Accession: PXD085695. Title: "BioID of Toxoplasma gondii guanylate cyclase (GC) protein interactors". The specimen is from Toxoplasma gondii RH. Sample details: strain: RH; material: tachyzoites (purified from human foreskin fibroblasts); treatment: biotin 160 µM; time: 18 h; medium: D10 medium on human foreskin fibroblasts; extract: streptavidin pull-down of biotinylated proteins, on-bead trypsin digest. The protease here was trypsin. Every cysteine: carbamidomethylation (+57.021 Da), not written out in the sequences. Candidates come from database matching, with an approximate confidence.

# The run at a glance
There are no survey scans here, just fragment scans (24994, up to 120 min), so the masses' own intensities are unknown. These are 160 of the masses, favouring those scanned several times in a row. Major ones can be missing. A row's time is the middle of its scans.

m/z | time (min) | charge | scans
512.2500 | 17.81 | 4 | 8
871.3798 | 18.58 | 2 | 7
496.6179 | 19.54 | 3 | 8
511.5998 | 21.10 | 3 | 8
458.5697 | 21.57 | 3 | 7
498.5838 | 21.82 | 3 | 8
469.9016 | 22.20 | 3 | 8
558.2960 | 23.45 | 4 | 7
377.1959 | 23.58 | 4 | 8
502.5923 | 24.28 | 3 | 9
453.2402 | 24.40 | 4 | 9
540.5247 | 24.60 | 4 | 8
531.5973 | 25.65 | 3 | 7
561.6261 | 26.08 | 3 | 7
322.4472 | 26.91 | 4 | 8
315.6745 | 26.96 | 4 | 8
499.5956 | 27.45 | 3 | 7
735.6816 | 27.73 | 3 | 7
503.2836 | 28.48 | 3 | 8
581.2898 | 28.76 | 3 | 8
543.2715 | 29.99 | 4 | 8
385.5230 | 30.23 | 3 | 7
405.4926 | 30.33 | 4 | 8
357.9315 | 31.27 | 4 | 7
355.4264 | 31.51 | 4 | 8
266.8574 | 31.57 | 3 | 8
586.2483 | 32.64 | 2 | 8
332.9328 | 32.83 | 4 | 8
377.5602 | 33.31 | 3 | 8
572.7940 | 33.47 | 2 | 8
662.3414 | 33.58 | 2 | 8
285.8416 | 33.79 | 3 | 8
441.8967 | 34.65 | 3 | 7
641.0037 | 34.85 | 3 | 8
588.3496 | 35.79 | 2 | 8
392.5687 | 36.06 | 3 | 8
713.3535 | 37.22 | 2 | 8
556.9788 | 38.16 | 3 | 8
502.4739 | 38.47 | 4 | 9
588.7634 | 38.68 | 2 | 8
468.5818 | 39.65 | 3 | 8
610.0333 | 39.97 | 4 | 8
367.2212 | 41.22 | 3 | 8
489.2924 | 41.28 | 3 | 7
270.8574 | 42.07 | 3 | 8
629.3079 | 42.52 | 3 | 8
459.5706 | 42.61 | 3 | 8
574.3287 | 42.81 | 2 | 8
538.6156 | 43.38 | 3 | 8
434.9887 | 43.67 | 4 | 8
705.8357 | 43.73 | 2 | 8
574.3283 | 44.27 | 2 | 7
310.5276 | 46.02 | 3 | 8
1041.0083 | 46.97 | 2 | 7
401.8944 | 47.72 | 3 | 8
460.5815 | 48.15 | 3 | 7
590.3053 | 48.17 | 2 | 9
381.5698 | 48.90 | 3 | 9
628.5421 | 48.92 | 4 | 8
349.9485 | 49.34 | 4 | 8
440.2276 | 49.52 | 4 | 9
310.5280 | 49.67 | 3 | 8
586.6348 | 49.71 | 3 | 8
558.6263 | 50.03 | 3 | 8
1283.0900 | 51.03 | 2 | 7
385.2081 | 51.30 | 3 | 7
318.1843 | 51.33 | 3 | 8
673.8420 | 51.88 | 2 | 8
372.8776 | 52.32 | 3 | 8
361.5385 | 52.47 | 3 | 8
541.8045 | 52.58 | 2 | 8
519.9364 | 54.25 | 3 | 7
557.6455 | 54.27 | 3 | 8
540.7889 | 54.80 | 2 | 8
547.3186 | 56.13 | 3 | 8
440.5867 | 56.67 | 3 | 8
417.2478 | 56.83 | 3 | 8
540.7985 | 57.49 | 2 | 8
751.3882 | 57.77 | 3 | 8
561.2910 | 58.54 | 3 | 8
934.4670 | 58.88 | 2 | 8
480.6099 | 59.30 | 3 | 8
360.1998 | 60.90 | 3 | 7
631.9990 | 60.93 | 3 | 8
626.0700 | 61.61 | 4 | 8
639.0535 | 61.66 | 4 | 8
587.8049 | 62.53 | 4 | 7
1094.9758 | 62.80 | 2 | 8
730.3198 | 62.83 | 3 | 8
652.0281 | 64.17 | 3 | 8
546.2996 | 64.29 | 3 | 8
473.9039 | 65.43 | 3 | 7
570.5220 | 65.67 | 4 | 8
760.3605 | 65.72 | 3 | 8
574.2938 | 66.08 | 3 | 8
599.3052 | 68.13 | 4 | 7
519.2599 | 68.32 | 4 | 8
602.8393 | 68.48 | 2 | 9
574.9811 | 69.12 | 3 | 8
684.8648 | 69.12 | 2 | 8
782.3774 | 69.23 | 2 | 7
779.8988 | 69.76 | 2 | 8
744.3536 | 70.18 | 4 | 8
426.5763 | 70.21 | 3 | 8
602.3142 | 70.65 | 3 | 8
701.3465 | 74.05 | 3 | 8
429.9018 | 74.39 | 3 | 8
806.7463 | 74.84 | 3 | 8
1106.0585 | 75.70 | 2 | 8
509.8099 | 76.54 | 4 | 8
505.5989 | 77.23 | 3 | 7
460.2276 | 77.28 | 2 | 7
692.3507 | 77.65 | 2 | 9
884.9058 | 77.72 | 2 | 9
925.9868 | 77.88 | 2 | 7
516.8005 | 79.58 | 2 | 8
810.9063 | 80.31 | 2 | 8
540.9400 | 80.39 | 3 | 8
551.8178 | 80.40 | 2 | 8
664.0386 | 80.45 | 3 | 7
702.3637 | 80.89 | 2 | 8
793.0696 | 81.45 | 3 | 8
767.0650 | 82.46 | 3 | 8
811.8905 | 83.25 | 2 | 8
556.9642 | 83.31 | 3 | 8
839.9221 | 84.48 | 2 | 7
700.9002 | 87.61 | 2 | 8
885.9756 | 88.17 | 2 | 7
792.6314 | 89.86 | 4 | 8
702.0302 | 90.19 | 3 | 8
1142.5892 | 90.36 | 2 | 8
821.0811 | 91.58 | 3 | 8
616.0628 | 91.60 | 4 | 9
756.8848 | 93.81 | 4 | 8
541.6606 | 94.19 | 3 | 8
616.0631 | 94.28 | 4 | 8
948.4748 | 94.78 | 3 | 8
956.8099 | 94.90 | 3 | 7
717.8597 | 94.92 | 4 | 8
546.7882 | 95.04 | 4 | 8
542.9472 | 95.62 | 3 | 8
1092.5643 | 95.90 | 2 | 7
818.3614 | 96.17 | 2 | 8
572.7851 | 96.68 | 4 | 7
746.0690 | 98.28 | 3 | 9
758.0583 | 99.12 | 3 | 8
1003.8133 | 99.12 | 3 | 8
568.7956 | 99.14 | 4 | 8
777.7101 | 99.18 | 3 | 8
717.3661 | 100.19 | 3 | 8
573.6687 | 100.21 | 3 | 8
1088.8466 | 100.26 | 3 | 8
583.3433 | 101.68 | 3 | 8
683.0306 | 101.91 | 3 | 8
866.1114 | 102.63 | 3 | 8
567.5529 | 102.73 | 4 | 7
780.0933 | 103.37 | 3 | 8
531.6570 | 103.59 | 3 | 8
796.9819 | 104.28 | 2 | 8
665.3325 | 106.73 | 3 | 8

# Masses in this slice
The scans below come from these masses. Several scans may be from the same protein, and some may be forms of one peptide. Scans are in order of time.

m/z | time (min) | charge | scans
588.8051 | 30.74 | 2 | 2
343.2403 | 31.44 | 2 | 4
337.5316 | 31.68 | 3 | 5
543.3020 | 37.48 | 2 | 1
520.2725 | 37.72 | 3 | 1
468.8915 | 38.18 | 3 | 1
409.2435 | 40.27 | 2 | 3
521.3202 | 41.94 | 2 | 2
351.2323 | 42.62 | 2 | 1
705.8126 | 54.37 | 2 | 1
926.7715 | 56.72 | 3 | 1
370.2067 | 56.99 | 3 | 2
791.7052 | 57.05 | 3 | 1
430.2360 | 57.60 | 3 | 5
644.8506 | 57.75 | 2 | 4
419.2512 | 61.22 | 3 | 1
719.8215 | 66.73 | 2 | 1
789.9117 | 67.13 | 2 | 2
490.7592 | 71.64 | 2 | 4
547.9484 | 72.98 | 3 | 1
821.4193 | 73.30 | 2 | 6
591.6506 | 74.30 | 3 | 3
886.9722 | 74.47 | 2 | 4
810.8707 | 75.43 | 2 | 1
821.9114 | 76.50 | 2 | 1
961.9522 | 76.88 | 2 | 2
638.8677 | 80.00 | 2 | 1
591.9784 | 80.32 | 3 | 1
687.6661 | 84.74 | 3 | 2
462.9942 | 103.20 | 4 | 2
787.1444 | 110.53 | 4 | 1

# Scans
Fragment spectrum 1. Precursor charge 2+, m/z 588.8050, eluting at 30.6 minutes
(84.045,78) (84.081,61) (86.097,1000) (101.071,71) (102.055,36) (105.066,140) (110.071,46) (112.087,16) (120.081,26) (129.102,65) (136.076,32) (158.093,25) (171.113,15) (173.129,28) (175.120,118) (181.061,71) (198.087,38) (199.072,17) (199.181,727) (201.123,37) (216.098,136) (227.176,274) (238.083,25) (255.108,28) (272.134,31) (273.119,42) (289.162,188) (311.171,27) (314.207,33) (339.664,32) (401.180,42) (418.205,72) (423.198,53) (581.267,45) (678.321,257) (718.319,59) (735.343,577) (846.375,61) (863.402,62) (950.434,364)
Proposed peptide: LLSQGPYENR - 99%
Protein: Vacuolar proton pump subunit B (BN1205_070070, B9PQR4)
Ion assignments: 84.045 -> immonium E-H2O, 86.097 -> immonium L/I, 101.071 -> immonium Q, 102.055 -> immonium E, 112.087 -> immonium R-NH3, 136.076 -> immonium Y, 158.093 -> y1-NH3, 173.129 -> int LS-CO, 175.120 -> y1, 198.087 -> int SQ-H2O, 199.181 -> a2, 201.123 -> int LS, 216.098 -> int SQ, 227.176 -> b2, 255.108 -> int SQG-H2O, 272.134 -> y2-NH3, 273.119 -> int SQG, 289.162 -> y2, 314.207 -> b3, 339.664 -> y5++, 401.180 -> y3-NH3, 418.205 -> y3, 423.198 -> y7-H2O++, 581.267 -> y4, 678.321 -> y5, 718.319 -> y6-NH3, 735.343 -> y6, 846.375 -> y7-NH3, 863.402 -> y7, 950.434 -> y8

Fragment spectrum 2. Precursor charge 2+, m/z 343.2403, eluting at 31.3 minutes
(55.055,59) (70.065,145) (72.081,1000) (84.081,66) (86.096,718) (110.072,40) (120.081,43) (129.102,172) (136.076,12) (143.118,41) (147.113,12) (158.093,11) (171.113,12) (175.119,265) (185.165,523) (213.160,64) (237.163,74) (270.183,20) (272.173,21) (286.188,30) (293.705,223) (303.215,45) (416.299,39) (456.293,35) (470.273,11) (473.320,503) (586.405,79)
Proposed peptide: unidentified

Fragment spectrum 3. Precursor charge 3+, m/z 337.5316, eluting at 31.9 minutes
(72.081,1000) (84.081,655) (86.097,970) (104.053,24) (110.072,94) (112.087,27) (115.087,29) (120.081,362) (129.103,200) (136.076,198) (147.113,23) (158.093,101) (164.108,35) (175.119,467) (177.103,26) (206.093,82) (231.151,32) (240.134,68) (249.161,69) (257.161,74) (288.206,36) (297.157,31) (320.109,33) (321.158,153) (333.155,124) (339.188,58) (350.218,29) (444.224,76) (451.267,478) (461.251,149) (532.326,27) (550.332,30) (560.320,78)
Proposed peptide: KQGFVIYR - 99%
Protein: Ribosomal protein L15 (BN1205_069230, B9PN66)
Ion assignments: 72.081 -> immonium V, 84.081 -> immonium K-NH3, 86.097 -> immonium L/I, 112.087 -> immonium R-NH3, 120.081 -> b2-H2O++, 136.076 -> immonium Y, 158.093 -> y1-NH3, 175.119 -> y1, 240.134 -> b2-NH3, 257.161 -> b2, 297.157 -> b3-NH3, 321.158 -> y2-NH3, 333.155 -> int QGF, 444.224 -> b4-NH3, 451.267 -> y3, 461.251 -> b4, 532.326 -> y4-H2O, 550.332 -> y4, 560.320 -> b5

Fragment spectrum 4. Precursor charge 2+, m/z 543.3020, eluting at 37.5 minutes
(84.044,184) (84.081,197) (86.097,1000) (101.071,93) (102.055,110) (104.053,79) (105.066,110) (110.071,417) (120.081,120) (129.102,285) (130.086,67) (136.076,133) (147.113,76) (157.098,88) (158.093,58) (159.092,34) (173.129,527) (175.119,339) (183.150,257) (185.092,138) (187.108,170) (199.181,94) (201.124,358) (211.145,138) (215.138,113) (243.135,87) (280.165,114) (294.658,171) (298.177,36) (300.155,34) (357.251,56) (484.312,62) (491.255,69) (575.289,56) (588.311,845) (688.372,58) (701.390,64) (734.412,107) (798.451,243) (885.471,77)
Proposed peptide: SLSPLPASASR - 99%
Protein: Uncharacterized protein (BN1205_001400, B6KHM9)
Ion assignments: 86.097 -> immonium L/I, 157.098 -> int SP-CO, 158.093 -> y1-NH3, 173.129 -> a2, 175.119 -> y1, 183.150 -> int PL-CO, 185.092 -> int SP, 201.124 -> b2, 211.145 -> int PL, 280.165 -> int LSP-H2O, 294.658 -> y6++, 298.177 -> int LSP, 491.255 -> y5, 588.311 -> y6, 701.390 -> y7, 798.451 -> y8, 885.471 -> y9

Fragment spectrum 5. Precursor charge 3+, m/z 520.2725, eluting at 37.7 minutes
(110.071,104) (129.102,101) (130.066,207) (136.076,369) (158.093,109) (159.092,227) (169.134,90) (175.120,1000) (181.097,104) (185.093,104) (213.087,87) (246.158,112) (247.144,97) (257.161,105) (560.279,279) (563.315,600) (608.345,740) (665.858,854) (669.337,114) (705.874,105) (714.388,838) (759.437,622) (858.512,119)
Proposed peptide: MPDSNRVPVSSTLR - 99%
Protein: Zinc knuckle domain-containing protein (BN1205_104640, V4Z8W6)
Ion assignments: 158.093 -> y1-NH3, 175.120 -> y1, 185.093 -> int PD-CO, 213.087 -> int PD, 563.315 -> y5, 608.345 -> y11++, 665.858 -> y12++, 669.337 -> int PDSNRV, 705.874 -> y13-NH3++, 714.388 -> y13++, 759.437 -> y7, 858.512 -> y8

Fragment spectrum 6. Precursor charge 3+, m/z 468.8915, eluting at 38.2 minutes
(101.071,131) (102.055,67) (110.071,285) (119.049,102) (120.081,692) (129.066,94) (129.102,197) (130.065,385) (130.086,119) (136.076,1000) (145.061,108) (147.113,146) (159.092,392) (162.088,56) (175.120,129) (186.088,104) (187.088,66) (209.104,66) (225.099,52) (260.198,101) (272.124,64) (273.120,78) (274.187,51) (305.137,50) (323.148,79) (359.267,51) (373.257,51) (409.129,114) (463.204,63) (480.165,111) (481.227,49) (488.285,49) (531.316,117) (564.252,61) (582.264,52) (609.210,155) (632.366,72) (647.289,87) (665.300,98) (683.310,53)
Proposed peptide: QCHAEFTGDVLK - 90%
Protein: Vacuolar proton pump subunit B (BN1205_070070, B9PQR4)
Ion assignments: 101.071 -> a1, 102.055 -> immonium E, 110.071 -> immonium H, 120.081 -> immonium F, 129.102 -> y1-H2O, 130.086 -> y1-NH3, 147.113 -> y1, 260.198 -> y2, 272.124 -> int GDV, 359.267 -> y3, 409.129 -> b3-NH3, 480.165 -> b4-NH3, 531.316 -> y5, 609.210 -> b5-NH3, 632.366 -> y6

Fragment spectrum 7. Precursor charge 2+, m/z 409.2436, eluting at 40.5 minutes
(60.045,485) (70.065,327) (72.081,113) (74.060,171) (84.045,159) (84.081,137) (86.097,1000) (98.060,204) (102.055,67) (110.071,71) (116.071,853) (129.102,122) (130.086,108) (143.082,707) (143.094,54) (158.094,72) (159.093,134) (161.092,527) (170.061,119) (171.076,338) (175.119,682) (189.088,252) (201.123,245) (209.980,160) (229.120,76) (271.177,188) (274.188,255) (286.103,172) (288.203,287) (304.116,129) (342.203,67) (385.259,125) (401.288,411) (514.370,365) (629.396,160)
Proposed peptide: STDLLIR - 98%
Protein: Histone H3 (BN1205_071480, A0A0F7VC29)
Ion assignments: 60.045 -> a1, 74.060 -> immonium T, 86.097 -> immonium L/I, 158.094 -> y1-NH3, 161.092 -> a2, 171.076 -> b2-H2O, 175.119 -> y1, 189.088 -> b2, 201.123 -> int DL-CO, 229.120 -> int DL, 271.177 -> y2-NH3, 286.103 -> b3-H2O, 288.203 -> y2, 304.116 -> b3, 342.203 -> int DLL, 401.288 -> y3, 514.370 -> y4, 629.396 -> y5

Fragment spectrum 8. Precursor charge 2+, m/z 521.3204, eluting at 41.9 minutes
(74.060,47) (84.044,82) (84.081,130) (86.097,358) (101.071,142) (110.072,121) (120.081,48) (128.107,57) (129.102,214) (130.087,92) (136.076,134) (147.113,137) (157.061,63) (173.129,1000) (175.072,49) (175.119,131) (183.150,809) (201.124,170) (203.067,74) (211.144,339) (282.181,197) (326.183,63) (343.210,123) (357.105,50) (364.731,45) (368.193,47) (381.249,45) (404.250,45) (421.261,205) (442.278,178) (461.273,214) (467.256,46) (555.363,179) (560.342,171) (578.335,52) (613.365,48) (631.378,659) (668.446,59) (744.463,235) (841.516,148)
Proposed peptide: TVPLAVGGTVK - 99%
Protein: Rab 11b, putative (BN1205_011530, A0A0F7UVJ8)
Ion assignments: 74.060 -> a1, 84.081 -> immonium K-NH3, 86.097 -> immonium L/I, 129.102 -> y1-H2O, 130.087 -> y1-NH3, 147.113 -> y1, 173.129 -> a2, 183.150 -> int PL-CO, 201.124 -> b2, 211.144 -> int PL, 282.181 -> int PLA, 381.249 -> int VPLA, 404.250 -> y4, 421.261 -> y9++, 461.273 -> y5, 560.342 -> y6, 613.365 -> y7-H2O, 631.378 -> y7, 744.463 -> y8, 841.516 -> y9

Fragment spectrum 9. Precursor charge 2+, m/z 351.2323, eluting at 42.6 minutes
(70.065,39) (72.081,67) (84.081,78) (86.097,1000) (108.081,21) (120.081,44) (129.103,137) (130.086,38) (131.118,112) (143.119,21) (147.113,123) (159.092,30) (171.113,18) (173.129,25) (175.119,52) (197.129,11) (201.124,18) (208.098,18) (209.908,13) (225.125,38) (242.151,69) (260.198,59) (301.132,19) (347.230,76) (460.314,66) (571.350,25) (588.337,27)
Proposed peptide: GLASLLK - 40%
Protein: Rhoptry neck protein RON8 (TGVEG_306060, A0A125YRV5), if the peptide is right
Ion assignments: 84.081 -> immonium K-NH3, 86.097 -> immonium L/I, 129.103 -> y1-H2O, 130.086 -> y1-NH3, 143.119 -> a2, 147.113 -> y1, 171.113 -> b2, 173.129 -> int SL-CO, 201.124 -> int SL, 242.151 -> b3, 260.198 -> y2, 460.314 -> y4

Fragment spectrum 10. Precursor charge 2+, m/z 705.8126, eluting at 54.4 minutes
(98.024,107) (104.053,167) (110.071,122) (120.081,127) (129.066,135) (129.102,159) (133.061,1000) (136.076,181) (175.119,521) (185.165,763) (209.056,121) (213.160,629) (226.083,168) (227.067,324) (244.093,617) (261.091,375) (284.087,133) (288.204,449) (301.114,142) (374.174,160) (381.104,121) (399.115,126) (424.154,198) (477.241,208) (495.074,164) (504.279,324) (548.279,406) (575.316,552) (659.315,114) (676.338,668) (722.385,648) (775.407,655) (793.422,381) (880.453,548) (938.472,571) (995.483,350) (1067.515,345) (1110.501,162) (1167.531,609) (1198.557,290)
Proposed peptide: DQGDDSAFASEIR - 99%
Protein: Translation initiation factor eIF2B subunit epsilon (BN1205_021550, B6KDU7)
Ion assignments: 120.081 -> immonium F, 175.119 -> y1, 226.083 -> b2-H2O, 227.067 -> b2-NH3, 244.093 -> b2, 284.087 -> b3-NH3, 288.204 -> y2, 301.114 -> b3, 399.115 -> b4-NH3, 504.279 -> y4, 575.316 -> y5, 722.385 -> y6, 775.407 -> y7-H2O, 793.422 -> y7, 880.453 -> y8, 995.483 -> y9, 1110.501 -> y10, 1167.531 -> y11
Probably mixed in: VLMEYVQASSGAR/2 at m/z 705.86, with 213.160 -> b2, 477.241 -> y5, 548.279 -> y6, 676.338 -> y7, 938.472 -> y9, 1067.515 -> y10, 1198.557 -> y11

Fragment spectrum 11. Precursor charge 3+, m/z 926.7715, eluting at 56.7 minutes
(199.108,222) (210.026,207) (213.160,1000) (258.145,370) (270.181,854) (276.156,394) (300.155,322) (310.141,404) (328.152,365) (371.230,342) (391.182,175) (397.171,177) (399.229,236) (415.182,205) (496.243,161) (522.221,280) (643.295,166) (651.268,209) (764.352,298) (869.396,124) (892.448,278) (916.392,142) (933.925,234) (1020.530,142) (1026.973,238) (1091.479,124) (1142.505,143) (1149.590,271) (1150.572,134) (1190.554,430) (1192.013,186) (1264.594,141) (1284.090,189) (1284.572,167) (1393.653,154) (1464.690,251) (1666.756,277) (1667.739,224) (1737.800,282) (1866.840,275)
Proposed peptide: VLGEPTESVEASDAEDEKKLEMDEK - 99%
Protein: transaldolase (BN1205_026040, A0A0F7V1Q1)
Ion assignments: 199.108 -> int PT, 213.160 -> b2, 258.145 -> y2-H2O, 270.181 -> b3, 276.156 -> y2, 300.155 -> int LGE, 310.141 -> int EPT-H2O, 328.152 -> int EPT, 371.230 -> a4, 391.182 -> y3, 399.229 -> b4, 415.182 -> int PTES, 522.221 -> y4, 643.295 -> int PTESVE, 651.268 -> y5, 764.352 -> y6, 869.396 -> y15++, 892.448 -> y7, 933.925 -> y16++, 1020.530 -> y8, 1026.973 -> y18++, 1091.479 -> y19++, 1149.590 -> y9, 1190.554 -> y21++, 1264.594 -> y10, 1393.653 -> y11, 1464.690 -> y12, 1666.756 -> y14, 1737.800 -> y15, 1866.840 -> y16

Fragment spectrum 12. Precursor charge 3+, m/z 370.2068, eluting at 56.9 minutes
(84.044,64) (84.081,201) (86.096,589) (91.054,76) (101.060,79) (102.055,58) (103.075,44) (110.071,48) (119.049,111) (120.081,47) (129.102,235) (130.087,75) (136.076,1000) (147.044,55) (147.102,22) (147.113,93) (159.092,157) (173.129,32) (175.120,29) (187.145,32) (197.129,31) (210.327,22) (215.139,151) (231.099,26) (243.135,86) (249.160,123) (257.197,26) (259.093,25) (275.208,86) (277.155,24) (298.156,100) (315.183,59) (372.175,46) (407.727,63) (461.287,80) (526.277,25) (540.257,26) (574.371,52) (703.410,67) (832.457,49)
Proposed peptide: YLEELWKK - 99%
Protein: Ribosomal protein L15 (BN1205_069230, B9PN66)
Ion assignments: 84.044 -> immonium E-H2O, 84.081 -> immonium K-NH3, 86.096 -> immonium L/I, 102.055 -> immonium E, 129.102 -> y1-H2O, 130.087 -> y1-NH3, 136.076 -> immonium Y, 147.113 -> y1, 159.092 -> immonium W, 215.139 -> int LE-CO, 231.099 -> int EE-CO, 243.135 -> int LE, 249.160 -> a2, 257.197 -> y2-H2O, 259.093 -> int EE, 275.208 -> y2, 277.155 -> b2, 315.183 -> int WK, 372.175 -> int LEE, 407.727 -> y6-H2O++, 461.287 -> y3, 574.371 -> y4, 703.410 -> y5, 832.457 -> y6

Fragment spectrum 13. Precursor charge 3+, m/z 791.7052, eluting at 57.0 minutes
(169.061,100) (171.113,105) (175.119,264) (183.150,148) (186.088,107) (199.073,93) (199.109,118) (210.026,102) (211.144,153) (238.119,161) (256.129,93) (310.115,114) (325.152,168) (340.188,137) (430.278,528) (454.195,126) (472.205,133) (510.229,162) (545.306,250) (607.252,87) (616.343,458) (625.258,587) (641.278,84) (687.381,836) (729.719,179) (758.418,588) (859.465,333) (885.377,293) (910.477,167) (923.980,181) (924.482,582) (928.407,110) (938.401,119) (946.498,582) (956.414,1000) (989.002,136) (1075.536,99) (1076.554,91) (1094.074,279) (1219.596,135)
Proposed peptide: DTVGHDPYAPTGSESTAAADAALR - 99%
Protein: Zinc knuckle domain-containing protein (BN1205_104640, V4Z8W6)
Ion assignments: 171.113 -> int PT-CO, 175.119 -> y1, 199.073 -> b2-H2O, 199.109 -> int PT, 238.119 -> int PTG-H2O, 256.129 -> int PTG, 310.115 -> int GHD, 430.278 -> y4, 472.205 -> int PTGSE, 510.229 -> b5, 545.306 -> y5, 607.252 -> b6-H2O, 616.343 -> y6, 625.258 -> b6, 687.381 -> y7, 758.418 -> y8, 859.465 -> y9, 885.377 -> b8, 938.401 -> b9-H2O, 946.498 -> y10, 956.414 -> b9, 1075.536 -> y11, 1219.596 -> y13

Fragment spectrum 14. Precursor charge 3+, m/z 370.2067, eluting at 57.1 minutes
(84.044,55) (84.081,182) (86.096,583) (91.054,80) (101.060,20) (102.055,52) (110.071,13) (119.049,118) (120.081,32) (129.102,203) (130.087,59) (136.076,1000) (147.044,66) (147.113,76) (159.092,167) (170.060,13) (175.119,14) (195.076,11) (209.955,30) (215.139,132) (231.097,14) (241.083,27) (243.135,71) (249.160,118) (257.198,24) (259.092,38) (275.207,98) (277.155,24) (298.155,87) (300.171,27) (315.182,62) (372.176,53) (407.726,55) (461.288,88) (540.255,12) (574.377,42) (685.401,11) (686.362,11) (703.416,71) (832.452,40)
Same precursor as scan 12 and at about the same time. The peaks in common include that scan's b2, y1, y2, y3, y4, y5 and y6.
Proposed peptide: YLEELWKK - 99%
Protein: Ribosomal protein L15 (BN1205_069230, B9PN66)
Ion assignments: 84.044 -> immonium E-H2O, 84.081 -> immonium K-NH3, 86.096 -> immonium L/I, 102.055 -> immonium E, 129.102 -> y1-H2O, 130.087 -> y1-NH3, 136.076 -> immonium Y, 147.113 -> y1, 159.092 -> immonium W, 215.139 -> int LE-CO, 231.097 -> int EE-CO, 241.083 -> int EE-H2O, 243.135 -> int LE, 249.160 -> a2, 257.198 -> y2-H2O, 259.092 -> int EE, 275.207 -> y2, 277.155 -> b2, 300.171 -> int LW, 315.182 -> int WK, 372.176 -> int LEE, 407.726 -> y6-H2O++, 461.288 -> y3, 574.377 -> y4, 685.401 -> y5-H2O, 703.416 -> y5, 832.452 -> y6

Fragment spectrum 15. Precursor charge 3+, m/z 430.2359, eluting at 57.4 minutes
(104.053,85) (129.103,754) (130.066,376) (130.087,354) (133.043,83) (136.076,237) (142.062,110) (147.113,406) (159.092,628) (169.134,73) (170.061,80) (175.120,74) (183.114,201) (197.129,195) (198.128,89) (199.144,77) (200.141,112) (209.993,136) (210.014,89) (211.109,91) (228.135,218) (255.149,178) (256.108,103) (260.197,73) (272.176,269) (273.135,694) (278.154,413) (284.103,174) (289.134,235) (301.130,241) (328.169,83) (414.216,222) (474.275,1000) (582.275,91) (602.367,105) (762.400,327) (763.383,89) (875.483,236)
Proposed peptide: INWLCKPVMK - 99%
Protein: Ribosomal protein L15 (BN1205_069230, B9PN66)
Ion assignments: 104.053 -> immonium M, 129.103 -> y1-H2O, 130.087 -> y1-NH3, 133.043 -> immonium C(cam), 147.113 -> y1, 159.092 -> immonium W, 169.134 -> int PV-CO, 197.129 -> int PV, 200.141 -> a2, 211.109 -> b2-NH3, 228.135 -> b2, 273.135 -> int NW-CO, 278.154 -> y2, 289.134 -> int CK, 301.130 -> int NW, 328.169 -> int PVM, 414.216 -> b3, 474.275 -> y4, 602.367 -> y5, 762.400 -> y6, 875.483 -> y7

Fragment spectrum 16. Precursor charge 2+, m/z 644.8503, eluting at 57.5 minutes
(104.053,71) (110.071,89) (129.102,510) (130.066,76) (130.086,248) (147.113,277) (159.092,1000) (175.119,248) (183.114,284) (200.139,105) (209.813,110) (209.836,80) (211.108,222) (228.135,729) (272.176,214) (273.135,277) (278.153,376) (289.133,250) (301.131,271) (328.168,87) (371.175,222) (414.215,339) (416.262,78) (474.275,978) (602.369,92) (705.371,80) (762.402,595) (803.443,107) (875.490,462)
Same neutral mass as scan 15, at another charge and at about the same time. The peaks in common include that scan's b2, b3, y1, y2, y4, y5, y6 and y7.
Proposed peptide: INWLCKPVMK - 99%
Protein: Ribosomal protein L15 (BN1205_069230, B9PN66)
Ion assignments: 104.053 -> immonium M, 129.102 -> y1-H2O, 130.086 -> y1-NH3, 147.113 -> y1, 159.092 -> immonium W, 200.139 -> a2, 211.108 -> b2-NH3, 228.135 -> b2, 273.135 -> int NW-CO, 278.153 -> y2, 289.133 -> int CK, 301.131 -> int NW, 328.168 -> int PVM, 414.215 -> b3, 474.275 -> y4, 602.369 -> y5, 762.402 -> y6, 875.490 -> y7

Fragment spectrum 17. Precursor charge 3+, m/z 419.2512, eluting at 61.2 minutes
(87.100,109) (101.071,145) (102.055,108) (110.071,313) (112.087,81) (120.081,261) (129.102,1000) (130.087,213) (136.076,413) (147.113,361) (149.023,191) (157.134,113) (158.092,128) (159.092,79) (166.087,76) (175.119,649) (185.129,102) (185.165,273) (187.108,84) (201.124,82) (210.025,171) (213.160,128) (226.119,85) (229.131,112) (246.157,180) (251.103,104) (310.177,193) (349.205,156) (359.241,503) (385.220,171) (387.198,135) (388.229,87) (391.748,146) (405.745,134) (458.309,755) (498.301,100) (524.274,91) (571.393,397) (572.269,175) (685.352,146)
Proposed peptide: DKAQELLVLAR - 98%
Protein: Zinc knuckle domain-containing protein (BN1205_104640, V4Z8W6)
Ion assignments: 101.071 -> immonium Q, 102.055 -> immonium E, 112.087 -> immonium R-NH3, 158.092 -> y1-NH3, 175.119 -> y1, 226.119 -> b2-H2O, 229.131 -> y2-NH3, 246.157 -> y2, 359.241 -> y3, 458.309 -> y4, 498.301 -> y9-NH3++, 571.393 -> y5, 572.269 -> b5, 685.352 -> b6

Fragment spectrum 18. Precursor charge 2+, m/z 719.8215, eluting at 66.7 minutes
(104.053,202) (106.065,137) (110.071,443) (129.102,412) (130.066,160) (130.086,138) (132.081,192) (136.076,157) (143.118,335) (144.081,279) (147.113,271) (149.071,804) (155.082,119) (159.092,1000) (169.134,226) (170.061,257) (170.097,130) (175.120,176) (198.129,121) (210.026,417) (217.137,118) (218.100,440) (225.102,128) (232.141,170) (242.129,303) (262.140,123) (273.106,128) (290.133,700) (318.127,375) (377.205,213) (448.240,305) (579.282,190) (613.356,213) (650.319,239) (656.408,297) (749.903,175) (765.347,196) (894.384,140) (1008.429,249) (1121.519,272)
Proposed peptide: WMLNEDAMATEK - 99%
Protein: transaldolase (BN1205_026040, A0A0F7V1Q1)
Ion assignments: 104.053 -> immonium M, 129.102 -> y1-H2O, 130.086 -> y1-NH3, 147.113 -> y1, 159.092 -> immonium W, 290.133 -> a2, 318.127 -> b2, 377.205 -> y3, 448.240 -> y4, 579.282 -> y5, 650.319 -> y6, 765.347 -> y7, 894.384 -> y8, 1008.429 -> y9, 1121.519 -> y10

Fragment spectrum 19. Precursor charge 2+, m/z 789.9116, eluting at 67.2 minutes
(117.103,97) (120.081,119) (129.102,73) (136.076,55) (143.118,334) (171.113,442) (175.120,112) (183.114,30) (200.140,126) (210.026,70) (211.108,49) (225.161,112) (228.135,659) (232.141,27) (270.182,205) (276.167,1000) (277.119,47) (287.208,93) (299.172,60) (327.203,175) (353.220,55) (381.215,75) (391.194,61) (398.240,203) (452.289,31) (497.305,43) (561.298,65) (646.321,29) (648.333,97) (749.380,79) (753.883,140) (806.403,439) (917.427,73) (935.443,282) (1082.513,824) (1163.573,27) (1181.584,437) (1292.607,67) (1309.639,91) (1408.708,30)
Proposed peptide: AVVQVFEGTSGIDTR - 99%
Protein: Vacuolar proton pump subunit B (BN1205_070070, B9PQR4)
Ion assignments: 120.081 -> immonium F, 143.118 -> a2, 171.113 -> b2, 175.120 -> y1, 200.140 -> int VQ-CO, 228.135 -> int VQ, 270.182 -> b3, 276.167 -> y2, 277.119 -> int FE, 327.203 -> int VVQ, 381.215 -> b4-NH3, 391.194 -> y3, 398.240 -> b4, 497.305 -> b5, 561.298 -> y5, 646.321 -> y12-H2O++, 648.333 -> y6, 749.380 -> y7, 806.403 -> y8, 917.427 -> y9-H2O, 935.443 -> y9, 1082.513 -> y10, 1163.573 -> y11-H2O, 1181.584 -> y11, 1292.607 -> y12-NH3, 1309.639 -> y12, 1408.708 -> y13

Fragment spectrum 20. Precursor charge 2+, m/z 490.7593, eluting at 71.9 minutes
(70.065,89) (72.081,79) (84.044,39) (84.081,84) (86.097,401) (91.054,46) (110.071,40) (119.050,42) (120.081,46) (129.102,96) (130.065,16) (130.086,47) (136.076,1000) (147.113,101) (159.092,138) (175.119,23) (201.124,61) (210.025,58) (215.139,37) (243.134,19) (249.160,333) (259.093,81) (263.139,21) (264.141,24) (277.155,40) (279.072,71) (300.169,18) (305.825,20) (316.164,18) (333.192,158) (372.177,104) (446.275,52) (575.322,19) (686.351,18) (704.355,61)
Relative to scan 14, the neutral mass is about 128.09 Da lighter. The peaks in common include that scan's b2 and y1. Moved by the same mass: that scan's y3 to 333.192 (y2 here), y4 to 446.275 (y3 here), y5 to 575.322 (y4 here), y6 to 704.355 (y5 here).
Proposed peptide: YLEELWK - 99%
Protein: Ribosomal protein L15 (BN1205_069230, B9PN66)
Ion assignments: 84.044 -> immonium E-H2O, 84.081 -> immonium K-NH3, 86.097 -> immonium L/I, 129.102 -> y1-H2O, 130.086 -> y1-NH3, 136.076 -> immonium Y, 147.113 -> y1, 159.092 -> immonium W, 215.139 -> int LE-CO, 243.134 -> int LE, 249.160 -> a2, 259.093 -> int EE, 277.155 -> b2, 300.169 -> int LW, 316.164 -> y2-NH3, 333.192 -> y2, 372.177 -> int LEE, 446.275 -> y3, 575.322 -> y4, 686.351 -> y5-H2O, 704.355 -> y5

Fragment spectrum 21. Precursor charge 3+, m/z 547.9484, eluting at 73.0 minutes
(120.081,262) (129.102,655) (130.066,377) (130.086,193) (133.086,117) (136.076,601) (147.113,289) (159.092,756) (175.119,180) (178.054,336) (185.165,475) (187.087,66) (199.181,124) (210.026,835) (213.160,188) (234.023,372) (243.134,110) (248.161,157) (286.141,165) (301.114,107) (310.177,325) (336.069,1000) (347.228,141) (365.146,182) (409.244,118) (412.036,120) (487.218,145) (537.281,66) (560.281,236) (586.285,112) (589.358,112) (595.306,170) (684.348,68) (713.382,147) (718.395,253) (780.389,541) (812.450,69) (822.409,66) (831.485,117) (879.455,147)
Proposed peptide: VLNSYWVGQDAVYK - 99%
Protein: Ribosomal protein L15 (BN1205_069230, B9PN66)
Ion assignments: 129.102 -> y1-H2O, 130.086 -> y1-NH3, 136.076 -> immonium Y, 147.113 -> y1, 159.092 -> immonium W, 185.165 -> a2, 213.160 -> b2, 286.141 -> int DAV, 301.114 -> int GQD, 310.177 -> y2, 365.146 -> int NSY, 409.244 -> y3, 595.306 -> y5, 780.389 -> y7, 879.455 -> y8

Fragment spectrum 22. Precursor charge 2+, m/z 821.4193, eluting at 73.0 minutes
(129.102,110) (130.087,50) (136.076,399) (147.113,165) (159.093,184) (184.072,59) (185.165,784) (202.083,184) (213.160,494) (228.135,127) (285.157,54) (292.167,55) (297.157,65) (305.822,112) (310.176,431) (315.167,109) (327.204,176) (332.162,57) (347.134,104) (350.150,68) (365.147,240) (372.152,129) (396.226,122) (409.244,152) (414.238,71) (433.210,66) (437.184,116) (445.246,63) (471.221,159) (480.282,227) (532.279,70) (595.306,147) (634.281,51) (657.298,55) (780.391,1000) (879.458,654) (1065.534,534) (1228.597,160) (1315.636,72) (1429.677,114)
Same neutral mass as scan 21, at another charge and at about the same time. Shared peaks include that scan's b2, y1, y2, y3, y5, y7 and y8.
Proposed peptide: VLNSYWVGQDAVYK - 99%
Protein: Ribosomal protein L15 (BN1205_069230, B9PN66)
Ion assignments: 129.102 -> y1-H2O, 130.087 -> y1-NH3, 136.076 -> immonium Y, 147.113 -> y1, 159.093 -> immonium W, 184.072 -> int NS-H2O, 185.165 -> a2, 202.083 -> int NS, 213.160 -> b2, 228.135 -> int LN, 285.157 -> int VGQ, 292.167 -> y2-H2O, 297.157 -> int LNS-H2O, 310.176 -> y2, 315.167 -> int LNS, 327.204 -> b3, 347.134 -> int NSY-H2O, 350.150 -> int YW, 365.147 -> int NSY, 372.152 -> int GQDA, 396.226 -> b4-H2O, 409.244 -> y3, 414.238 -> b4, 437.184 -> int SYW, 480.282 -> y4, 595.306 -> y5, 780.391 -> y7, 879.458 -> y8, 1065.534 -> y9, 1228.597 -> y10, 1315.636 -> y11, 1429.677 -> y12

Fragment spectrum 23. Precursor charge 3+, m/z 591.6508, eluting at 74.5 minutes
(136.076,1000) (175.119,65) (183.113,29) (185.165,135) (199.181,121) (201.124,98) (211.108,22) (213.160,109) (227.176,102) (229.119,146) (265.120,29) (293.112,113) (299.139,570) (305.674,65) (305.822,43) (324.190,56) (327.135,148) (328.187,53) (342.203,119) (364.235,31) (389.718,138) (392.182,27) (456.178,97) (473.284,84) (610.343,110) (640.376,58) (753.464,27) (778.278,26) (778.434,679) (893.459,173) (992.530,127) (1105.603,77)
Proposed peptide: YYEVILVDPAHNAIR - 99%
Protein: Ribosomal protein L15 (BN1205_069230, B9PN66)
Ion assignments: 136.076 -> immonium Y, 175.119 -> y1, 185.165 -> int VI-CO, 199.181 -> int IL-CO, 201.124 -> int EV-CO, 211.108 -> int EV-H2O, 213.160 -> int VI, 227.176 -> int IL, 229.119 -> int EV, 265.120 -> int YE-CO, 293.112 -> int YE, 299.139 -> a2, 305.674 -> y5++, 324.190 -> int EVI-H2O, 327.135 -> b2, 328.187 -> int LVD, 342.203 -> int EVI, 389.718 -> y7++, 392.182 -> int YEV, 456.178 -> b3, 473.284 -> y4, 610.343 -> y5, 778.434 -> y7, 893.459 -> y8, 992.530 -> y9, 1105.603 -> y10

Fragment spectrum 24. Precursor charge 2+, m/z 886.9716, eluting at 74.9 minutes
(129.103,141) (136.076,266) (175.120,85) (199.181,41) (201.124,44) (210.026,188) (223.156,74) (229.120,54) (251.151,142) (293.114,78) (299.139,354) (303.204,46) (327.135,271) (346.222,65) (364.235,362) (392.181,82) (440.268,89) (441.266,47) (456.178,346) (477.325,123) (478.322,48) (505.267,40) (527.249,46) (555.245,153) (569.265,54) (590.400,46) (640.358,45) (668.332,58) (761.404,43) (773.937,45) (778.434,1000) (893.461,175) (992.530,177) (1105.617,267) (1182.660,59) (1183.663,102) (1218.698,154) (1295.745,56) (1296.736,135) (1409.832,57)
The same neutral mass as scan 23, in a different charge state and at about the same time. Recurring here: scan 23's b2, b3, y1, y7, y8, y9 and y10.
Proposed peptide: YYEVILVDPAHNAIR - 99%
Protein: Ribosomal protein L15 (BN1205_069230, B9PN66)
Ion assignments: 136.076 -> immonium Y, 175.120 -> y1, 201.124 -> int EV-CO, 229.120 -> int EV, 293.114 -> int YE, 299.139 -> a2, 327.135 -> b2, 392.181 -> int YEV, 456.178 -> b3, 505.267 -> int YEVI, 527.249 -> a4, 555.245 -> b4, 668.332 -> b5, 761.404 -> y7-NH3, 778.434 -> y7, 893.461 -> y8, 992.530 -> y9, 1105.617 -> y10, 1218.698 -> y11

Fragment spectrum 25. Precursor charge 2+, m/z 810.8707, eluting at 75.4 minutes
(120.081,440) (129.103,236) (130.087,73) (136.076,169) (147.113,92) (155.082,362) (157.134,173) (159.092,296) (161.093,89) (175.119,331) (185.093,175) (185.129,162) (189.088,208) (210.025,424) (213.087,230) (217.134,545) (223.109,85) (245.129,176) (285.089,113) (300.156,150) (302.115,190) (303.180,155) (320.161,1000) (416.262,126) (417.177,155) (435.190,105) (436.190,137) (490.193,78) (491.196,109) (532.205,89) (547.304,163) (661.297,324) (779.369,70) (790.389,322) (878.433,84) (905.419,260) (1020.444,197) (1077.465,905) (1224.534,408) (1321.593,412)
Proposed peptide: IADPFGDDNEMLQR - 99%
Protein: non-specific serine/threonine protein kinase (BN1205_006910, V4ZJW8)
Ion assignments: 120.081 -> immonium F, 157.134 -> a2, 175.119 -> y1, 185.093 -> int DP-CO, 185.129 -> b2, 213.087 -> int DP, 217.134 -> int PF-CO, 245.129 -> int PF, 300.156 -> b3, 303.180 -> y2, 416.262 -> y3, 417.177 -> int DPFG, 532.205 -> int PFGDD, 547.304 -> y4, 661.297 -> y11++, 790.389 -> y6, 905.419 -> y7, 1020.444 -> y8, 1077.465 -> y9, 1224.534 -> y10, 1321.593 -> y11

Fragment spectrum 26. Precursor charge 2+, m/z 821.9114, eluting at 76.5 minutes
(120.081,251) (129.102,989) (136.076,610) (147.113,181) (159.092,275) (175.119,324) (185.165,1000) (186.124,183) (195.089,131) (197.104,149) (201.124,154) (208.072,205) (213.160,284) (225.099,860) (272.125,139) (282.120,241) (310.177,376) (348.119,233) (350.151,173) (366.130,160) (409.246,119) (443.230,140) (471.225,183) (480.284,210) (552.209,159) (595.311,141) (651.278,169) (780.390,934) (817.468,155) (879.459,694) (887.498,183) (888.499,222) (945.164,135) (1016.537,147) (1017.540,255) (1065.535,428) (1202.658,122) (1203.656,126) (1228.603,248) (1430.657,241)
Relative to scan 22, the neutral mass is about 0.98 Da heavier. Shared peaks include scan 22's y2, y3, y4, y5, y7, y8, y9 and y10. Shifted by that mass: scan 22's y12 to 1430.657.
Proposed peptide: VLN[Deamidated]SYWVGQDAVYK - 98%
Protein: Ribosomal protein L15 (BN1205_069230, B9PN66)
Ion assignments: 129.102 -> y1-H2O, 136.076 -> immonium Y, 147.113 -> y1, 159.092 -> immonium W, 185.165 -> a2, 213.160 -> b2, 310.177 -> y2, 348.119 -> int N[Deamidated]SY-H2O, 350.151 -> int YW, 366.130 -> int N[Deamidated]SY, 409.246 -> y3, 480.284 -> y4, 552.209 -> int N[Deamidated]SYW, 595.311 -> y5, 780.390 -> y7, 879.459 -> y8, 1065.535 -> y9, 1228.603 -> y10, 1430.657 -> y12

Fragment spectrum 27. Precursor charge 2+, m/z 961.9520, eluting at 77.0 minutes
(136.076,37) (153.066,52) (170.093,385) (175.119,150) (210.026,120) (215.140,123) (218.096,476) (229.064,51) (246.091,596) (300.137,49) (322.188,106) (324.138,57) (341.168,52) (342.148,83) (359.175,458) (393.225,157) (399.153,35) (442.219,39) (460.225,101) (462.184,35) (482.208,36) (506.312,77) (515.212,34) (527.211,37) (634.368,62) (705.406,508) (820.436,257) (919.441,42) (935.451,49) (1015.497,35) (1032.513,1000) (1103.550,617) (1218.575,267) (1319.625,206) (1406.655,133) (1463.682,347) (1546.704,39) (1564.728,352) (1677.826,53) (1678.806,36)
Proposed peptide: NMLTGSTDAPDDAQLAFR - 99%
Protein: Zinc knuckle domain-containing protein (BN1205_104640, V4Z8W6)
Ion assignments: 175.119 -> y1, 215.140 -> int LT, 218.096 -> a2, 229.064 -> b2-NH3, 246.091 -> b2, 322.188 -> y2, 341.168 -> b3-H2O, 342.148 -> b3-NH3, 359.175 -> b3, 393.225 -> y3, 399.153 -> int DAPD, 460.225 -> b4, 506.312 -> y4, 527.211 -> int PDDAQ, 634.368 -> y5, 705.406 -> y6, 820.436 -> y7, 935.451 -> y8, 1032.513 -> y9, 1103.550 -> y10, 1218.575 -> y11, 1319.625 -> y12, 1406.655 -> y13, 1463.682 -> y14, 1546.704 -> y15-H2O, 1564.728 -> y15, 1677.826 -> y16

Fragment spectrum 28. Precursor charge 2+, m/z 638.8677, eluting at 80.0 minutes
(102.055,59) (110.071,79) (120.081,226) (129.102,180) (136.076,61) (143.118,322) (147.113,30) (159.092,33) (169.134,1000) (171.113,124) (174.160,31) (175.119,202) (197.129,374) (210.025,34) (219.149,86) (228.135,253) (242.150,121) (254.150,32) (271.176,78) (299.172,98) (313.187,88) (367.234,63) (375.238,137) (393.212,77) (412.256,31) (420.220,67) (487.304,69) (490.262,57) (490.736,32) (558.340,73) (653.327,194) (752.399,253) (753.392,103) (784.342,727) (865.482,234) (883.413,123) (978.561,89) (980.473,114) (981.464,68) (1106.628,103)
Proposed peptide: AVGALLVYDVTR - 99%
Protein: Rab 11b, putative (BN1205_011530, A0A0F7UVJ8)
Ion assignments: 136.076 -> immonium Y, 143.118 -> a2, 171.113 -> b2, 175.119 -> y1, 228.135 -> b3, 242.150 -> int GAL, 271.176 -> a4, 299.172 -> b4, 375.238 -> y3, 412.256 -> b5, 490.262 -> y4, 653.327 -> y5, 752.399 -> y6, 865.482 -> y7, 978.561 -> y8, 1106.628 -> y10

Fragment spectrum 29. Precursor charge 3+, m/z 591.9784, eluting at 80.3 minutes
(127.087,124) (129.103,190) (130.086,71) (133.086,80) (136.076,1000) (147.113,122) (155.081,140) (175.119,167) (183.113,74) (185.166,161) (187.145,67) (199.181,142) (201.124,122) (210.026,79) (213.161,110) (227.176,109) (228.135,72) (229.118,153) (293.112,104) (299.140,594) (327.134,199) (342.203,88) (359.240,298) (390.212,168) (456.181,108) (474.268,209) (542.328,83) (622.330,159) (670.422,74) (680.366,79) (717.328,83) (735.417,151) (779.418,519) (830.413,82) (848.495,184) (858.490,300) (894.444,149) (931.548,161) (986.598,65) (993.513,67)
Compared with scan 23, the neutral mass is about 0.98 Da heavier. Shared peaks include scan 23's b2, b3 and y1. Moved by the same mass, divided by the ion's charge: that scan's y4 to 474.268, y7 to 779.418, y7++ to 390.212, y8 to 894.444, y9 to 993.513.
Proposed peptide: YYEVILVDPAHN[Deamidated]AIR - 99%
Protein: Ribosomal protein L15 (BN1205_069230, B9PN66)
Ion assignments: 136.076 -> immonium Y, 175.119 -> y1, 185.166 -> int VI-CO, 199.181 -> int IL-CO, 201.124 -> int EV-CO, 213.161 -> int VI, 227.176 -> int IL, 229.118 -> int EV, 293.112 -> int YE, 299.140 -> a2, 327.134 -> b2, 342.203 -> int EVI, 359.240 -> y3, 390.212 -> y7++, 456.181 -> b3, 474.268 -> y4, 779.418 -> y7, 894.444 -> y8, 993.513 -> y9

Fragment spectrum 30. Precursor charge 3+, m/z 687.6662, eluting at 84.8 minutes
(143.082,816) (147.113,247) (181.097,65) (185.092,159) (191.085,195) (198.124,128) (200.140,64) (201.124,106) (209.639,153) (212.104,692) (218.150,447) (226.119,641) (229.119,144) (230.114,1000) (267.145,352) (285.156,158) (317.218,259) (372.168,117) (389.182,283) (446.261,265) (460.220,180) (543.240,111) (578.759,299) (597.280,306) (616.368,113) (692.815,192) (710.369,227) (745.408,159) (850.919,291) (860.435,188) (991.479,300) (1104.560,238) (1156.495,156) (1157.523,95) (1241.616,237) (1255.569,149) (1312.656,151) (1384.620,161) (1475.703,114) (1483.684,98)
Proposed peptide: AASMPQYAHLMDEAVEVAK - 99%
Protein: transaldolase (BN1205_026040, A0A0F7V1Q1)
Ion assignments: 143.082 -> b2, 147.113 -> y1, 198.124 -> int PQ-CO, 200.140 -> y2-H2O, 201.124 -> y2-NH3, 212.104 -> b3-H2O, 218.150 -> y2, 226.119 -> int PQ, 229.119 -> int VE, 230.114 -> b3, 317.218 -> y3, 372.168 -> int YAH, 389.182 -> int PQY, 446.261 -> y4, 460.220 -> int PQYA, 597.280 -> int PQYAH, 616.368 -> y6, 745.408 -> y7, 850.919 -> y15++, 860.435 -> y8, 991.479 -> y9, 1104.560 -> y10, 1241.616 -> y11, 1312.656 -> y12

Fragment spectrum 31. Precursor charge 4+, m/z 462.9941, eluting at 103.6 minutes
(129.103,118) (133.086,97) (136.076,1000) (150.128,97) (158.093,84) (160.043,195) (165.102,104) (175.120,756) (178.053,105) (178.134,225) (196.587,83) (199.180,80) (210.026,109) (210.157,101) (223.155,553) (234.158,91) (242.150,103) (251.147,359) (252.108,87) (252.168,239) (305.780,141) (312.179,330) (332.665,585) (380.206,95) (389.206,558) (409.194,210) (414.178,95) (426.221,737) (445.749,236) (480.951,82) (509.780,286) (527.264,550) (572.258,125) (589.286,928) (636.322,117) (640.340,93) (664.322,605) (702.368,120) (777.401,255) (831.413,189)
Proposed peptide: HIFEHLLQEIYNHR - 99%
Protein: Rab 11b, putative (BN1205_011530, A0A0F7UVJ8)
Ion assignments: 136.076 -> immonium Y, 158.093 -> y1-NH3, 175.120 -> y1, 223.155 -> a2, 242.150 -> int LQ, 251.147 -> b2, 252.108 -> int NH, 312.179 -> y2, 332.665 -> b5++, 380.206 -> b3-H2O, 389.206 -> b6++, 409.194 -> y3-NH3, 414.178 -> int FEH, 426.221 -> y3, 445.749 -> b7++, 509.780 -> b8++, 527.264 -> b4, 572.258 -> y4-NH3, 589.286 -> y4, 664.322 -> b5, 702.368 -> y5, 777.401 -> b6, 831.413 -> y6

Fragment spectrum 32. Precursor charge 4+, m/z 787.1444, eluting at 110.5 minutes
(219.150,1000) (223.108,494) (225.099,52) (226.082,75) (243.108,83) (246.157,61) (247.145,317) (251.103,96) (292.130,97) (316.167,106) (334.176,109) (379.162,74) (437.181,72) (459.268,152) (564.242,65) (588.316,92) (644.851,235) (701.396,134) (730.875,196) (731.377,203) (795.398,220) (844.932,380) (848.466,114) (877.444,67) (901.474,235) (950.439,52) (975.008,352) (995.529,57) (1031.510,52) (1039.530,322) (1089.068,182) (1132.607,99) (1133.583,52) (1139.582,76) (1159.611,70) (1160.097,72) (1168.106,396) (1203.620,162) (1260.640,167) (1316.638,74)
Proposed peptide: unassigned

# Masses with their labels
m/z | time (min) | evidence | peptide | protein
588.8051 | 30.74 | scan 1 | LLSQGPYENR | Vacuolar proton pump subunit B (B9PQR4)
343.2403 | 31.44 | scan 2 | unassigned | -
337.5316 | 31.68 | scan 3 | KQGFVIYR | Ribosomal protein L15 (B9PN66)
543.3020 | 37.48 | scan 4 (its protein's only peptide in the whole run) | SLSPLPASASR | Uncharacterized protein (B6KHM9) (rests on one peptide)
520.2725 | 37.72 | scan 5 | MPDSNRVPVSSTLR | Zinc knuckle domain-containing protein (V4Z8W6)
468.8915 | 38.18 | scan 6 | QCHAEFTGDVLK | Vacuolar proton pump subunit B (B9PQR4)
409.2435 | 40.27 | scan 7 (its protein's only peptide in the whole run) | STDLLIR | Histone H3 (A0A0F7VC29) (rests on one peptide)
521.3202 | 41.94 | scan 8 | TVPLAVGGTVK | Rab 11b, putative (A0A0F7UVJ8)
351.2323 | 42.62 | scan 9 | GLASLLK (only a guess) | Rhoptry neck protein RON8 (A0A125YRV5), if the peptide is right
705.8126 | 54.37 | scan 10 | DQGDDSAFASEIR | Translation initiation factor eIF2B subunit epsilon (B6KDU7)
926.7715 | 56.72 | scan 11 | VLGEPTESVEASDAEDEKKLEMDEK | transaldolase (A0A0F7V1Q1)
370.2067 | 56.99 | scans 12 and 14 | YLEELWKK | Ribosomal protein L15 (B9PN66)
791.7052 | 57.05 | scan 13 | DTVGHDPYAPTGSESTAAADAALR | Zinc knuckle domain-containing protein (V4Z8W6)
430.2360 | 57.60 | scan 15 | INWLCKPVMK | Ribosomal protein L15 (B9PN66)
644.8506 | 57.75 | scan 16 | INWLCKPVMK | Ribosomal protein L15 (B9PN66)
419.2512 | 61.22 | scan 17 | DKAQELLVLAR | Zinc knuckle domain-containing protein (V4Z8W6)
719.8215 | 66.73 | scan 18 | WMLNEDAMATEK | transaldolase (A0A0F7V1Q1)
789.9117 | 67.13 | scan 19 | AVVQVFEGTSGIDTR | Vacuolar proton pump subunit B (B9PQR4)
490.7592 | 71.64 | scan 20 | YLEELWK | Ribosomal protein L15 (B9PN66)
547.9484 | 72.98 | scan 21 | VLNSYWVGQDAVYK | Ribosomal protein L15 (B9PN66)
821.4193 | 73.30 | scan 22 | VLNSYWVGQDAVYK | Ribosomal protein L15 (B9PN66)
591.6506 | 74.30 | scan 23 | YYEVILVDPAHNAIR | Ribosomal protein L15 (B9PN66)
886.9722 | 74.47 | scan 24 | YYEVILVDPAHNAIR | Ribosomal protein L15 (B9PN66)
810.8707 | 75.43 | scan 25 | IADPFGDDNEMLQR | non-specific serine/threonine protein kinase (V4ZJW8)
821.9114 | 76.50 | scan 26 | VLN[Deamidated]SYWVGQDAVYK | Ribosomal protein L15 (B9PN66)
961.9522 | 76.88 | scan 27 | NMLTGSTDAPDDAQLAFR | Zinc knuckle domain-containing protein (V4Z8W6)
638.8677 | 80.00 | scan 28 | AVGALLVYDVTR | Rab 11b, putative (A0A0F7UVJ8)
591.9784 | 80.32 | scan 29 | YYEVILVDPAHN[Deamidated]AIR | Ribosomal protein L15 (B9PN66)
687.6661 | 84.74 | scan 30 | AASMPQYAHLMDEAVEVAK | transaldolase (A0A0F7V1Q1)
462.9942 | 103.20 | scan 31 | HIFEHLLQEIYNHR | Rab 11b, putative (A0A0F7UVJ8)
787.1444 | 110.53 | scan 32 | unassigned | -

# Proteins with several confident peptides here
- Scans 1, 6 and 19: 3 peptides of Vacuolar proton pump subunit B (BN1205_070070, B9PQR4). These scans cover residues 77-103 and 444-453 of its 505 residues.
- Scans 3, 12, 14, 15, 16, 20, 21, 22, 23, 24, 26 and 29: 6 peptides of Ribosomal protein L15 (BN1205_069230, B9PN66). These scans cover residues 6-13, 56-63, 116-144 and 149-158 of its 205 residues.
- Scans 5, 13, 17 and 27: 4 peptides of Zinc knuckle domain-containing protein (BN1205_104640, V4Z8W6). These scans cover residues 10-23, 30-64 and 92-109 of its 218 residues.
- Scans 8, 28 and 31: 3 peptides of Rab 11b, putative (BN1205_011530, A0A0F7UVJ8). These scans cover residues 52-62, 85-96 and 168-181 of its 226 residues.
- Scans 11, 18 and 30: 3 peptides of transaldolase (BN1205_026040, A0A0F7V1Q1). These scans cover residues 74-92, 299-323 and 327-338 of its 364 residues.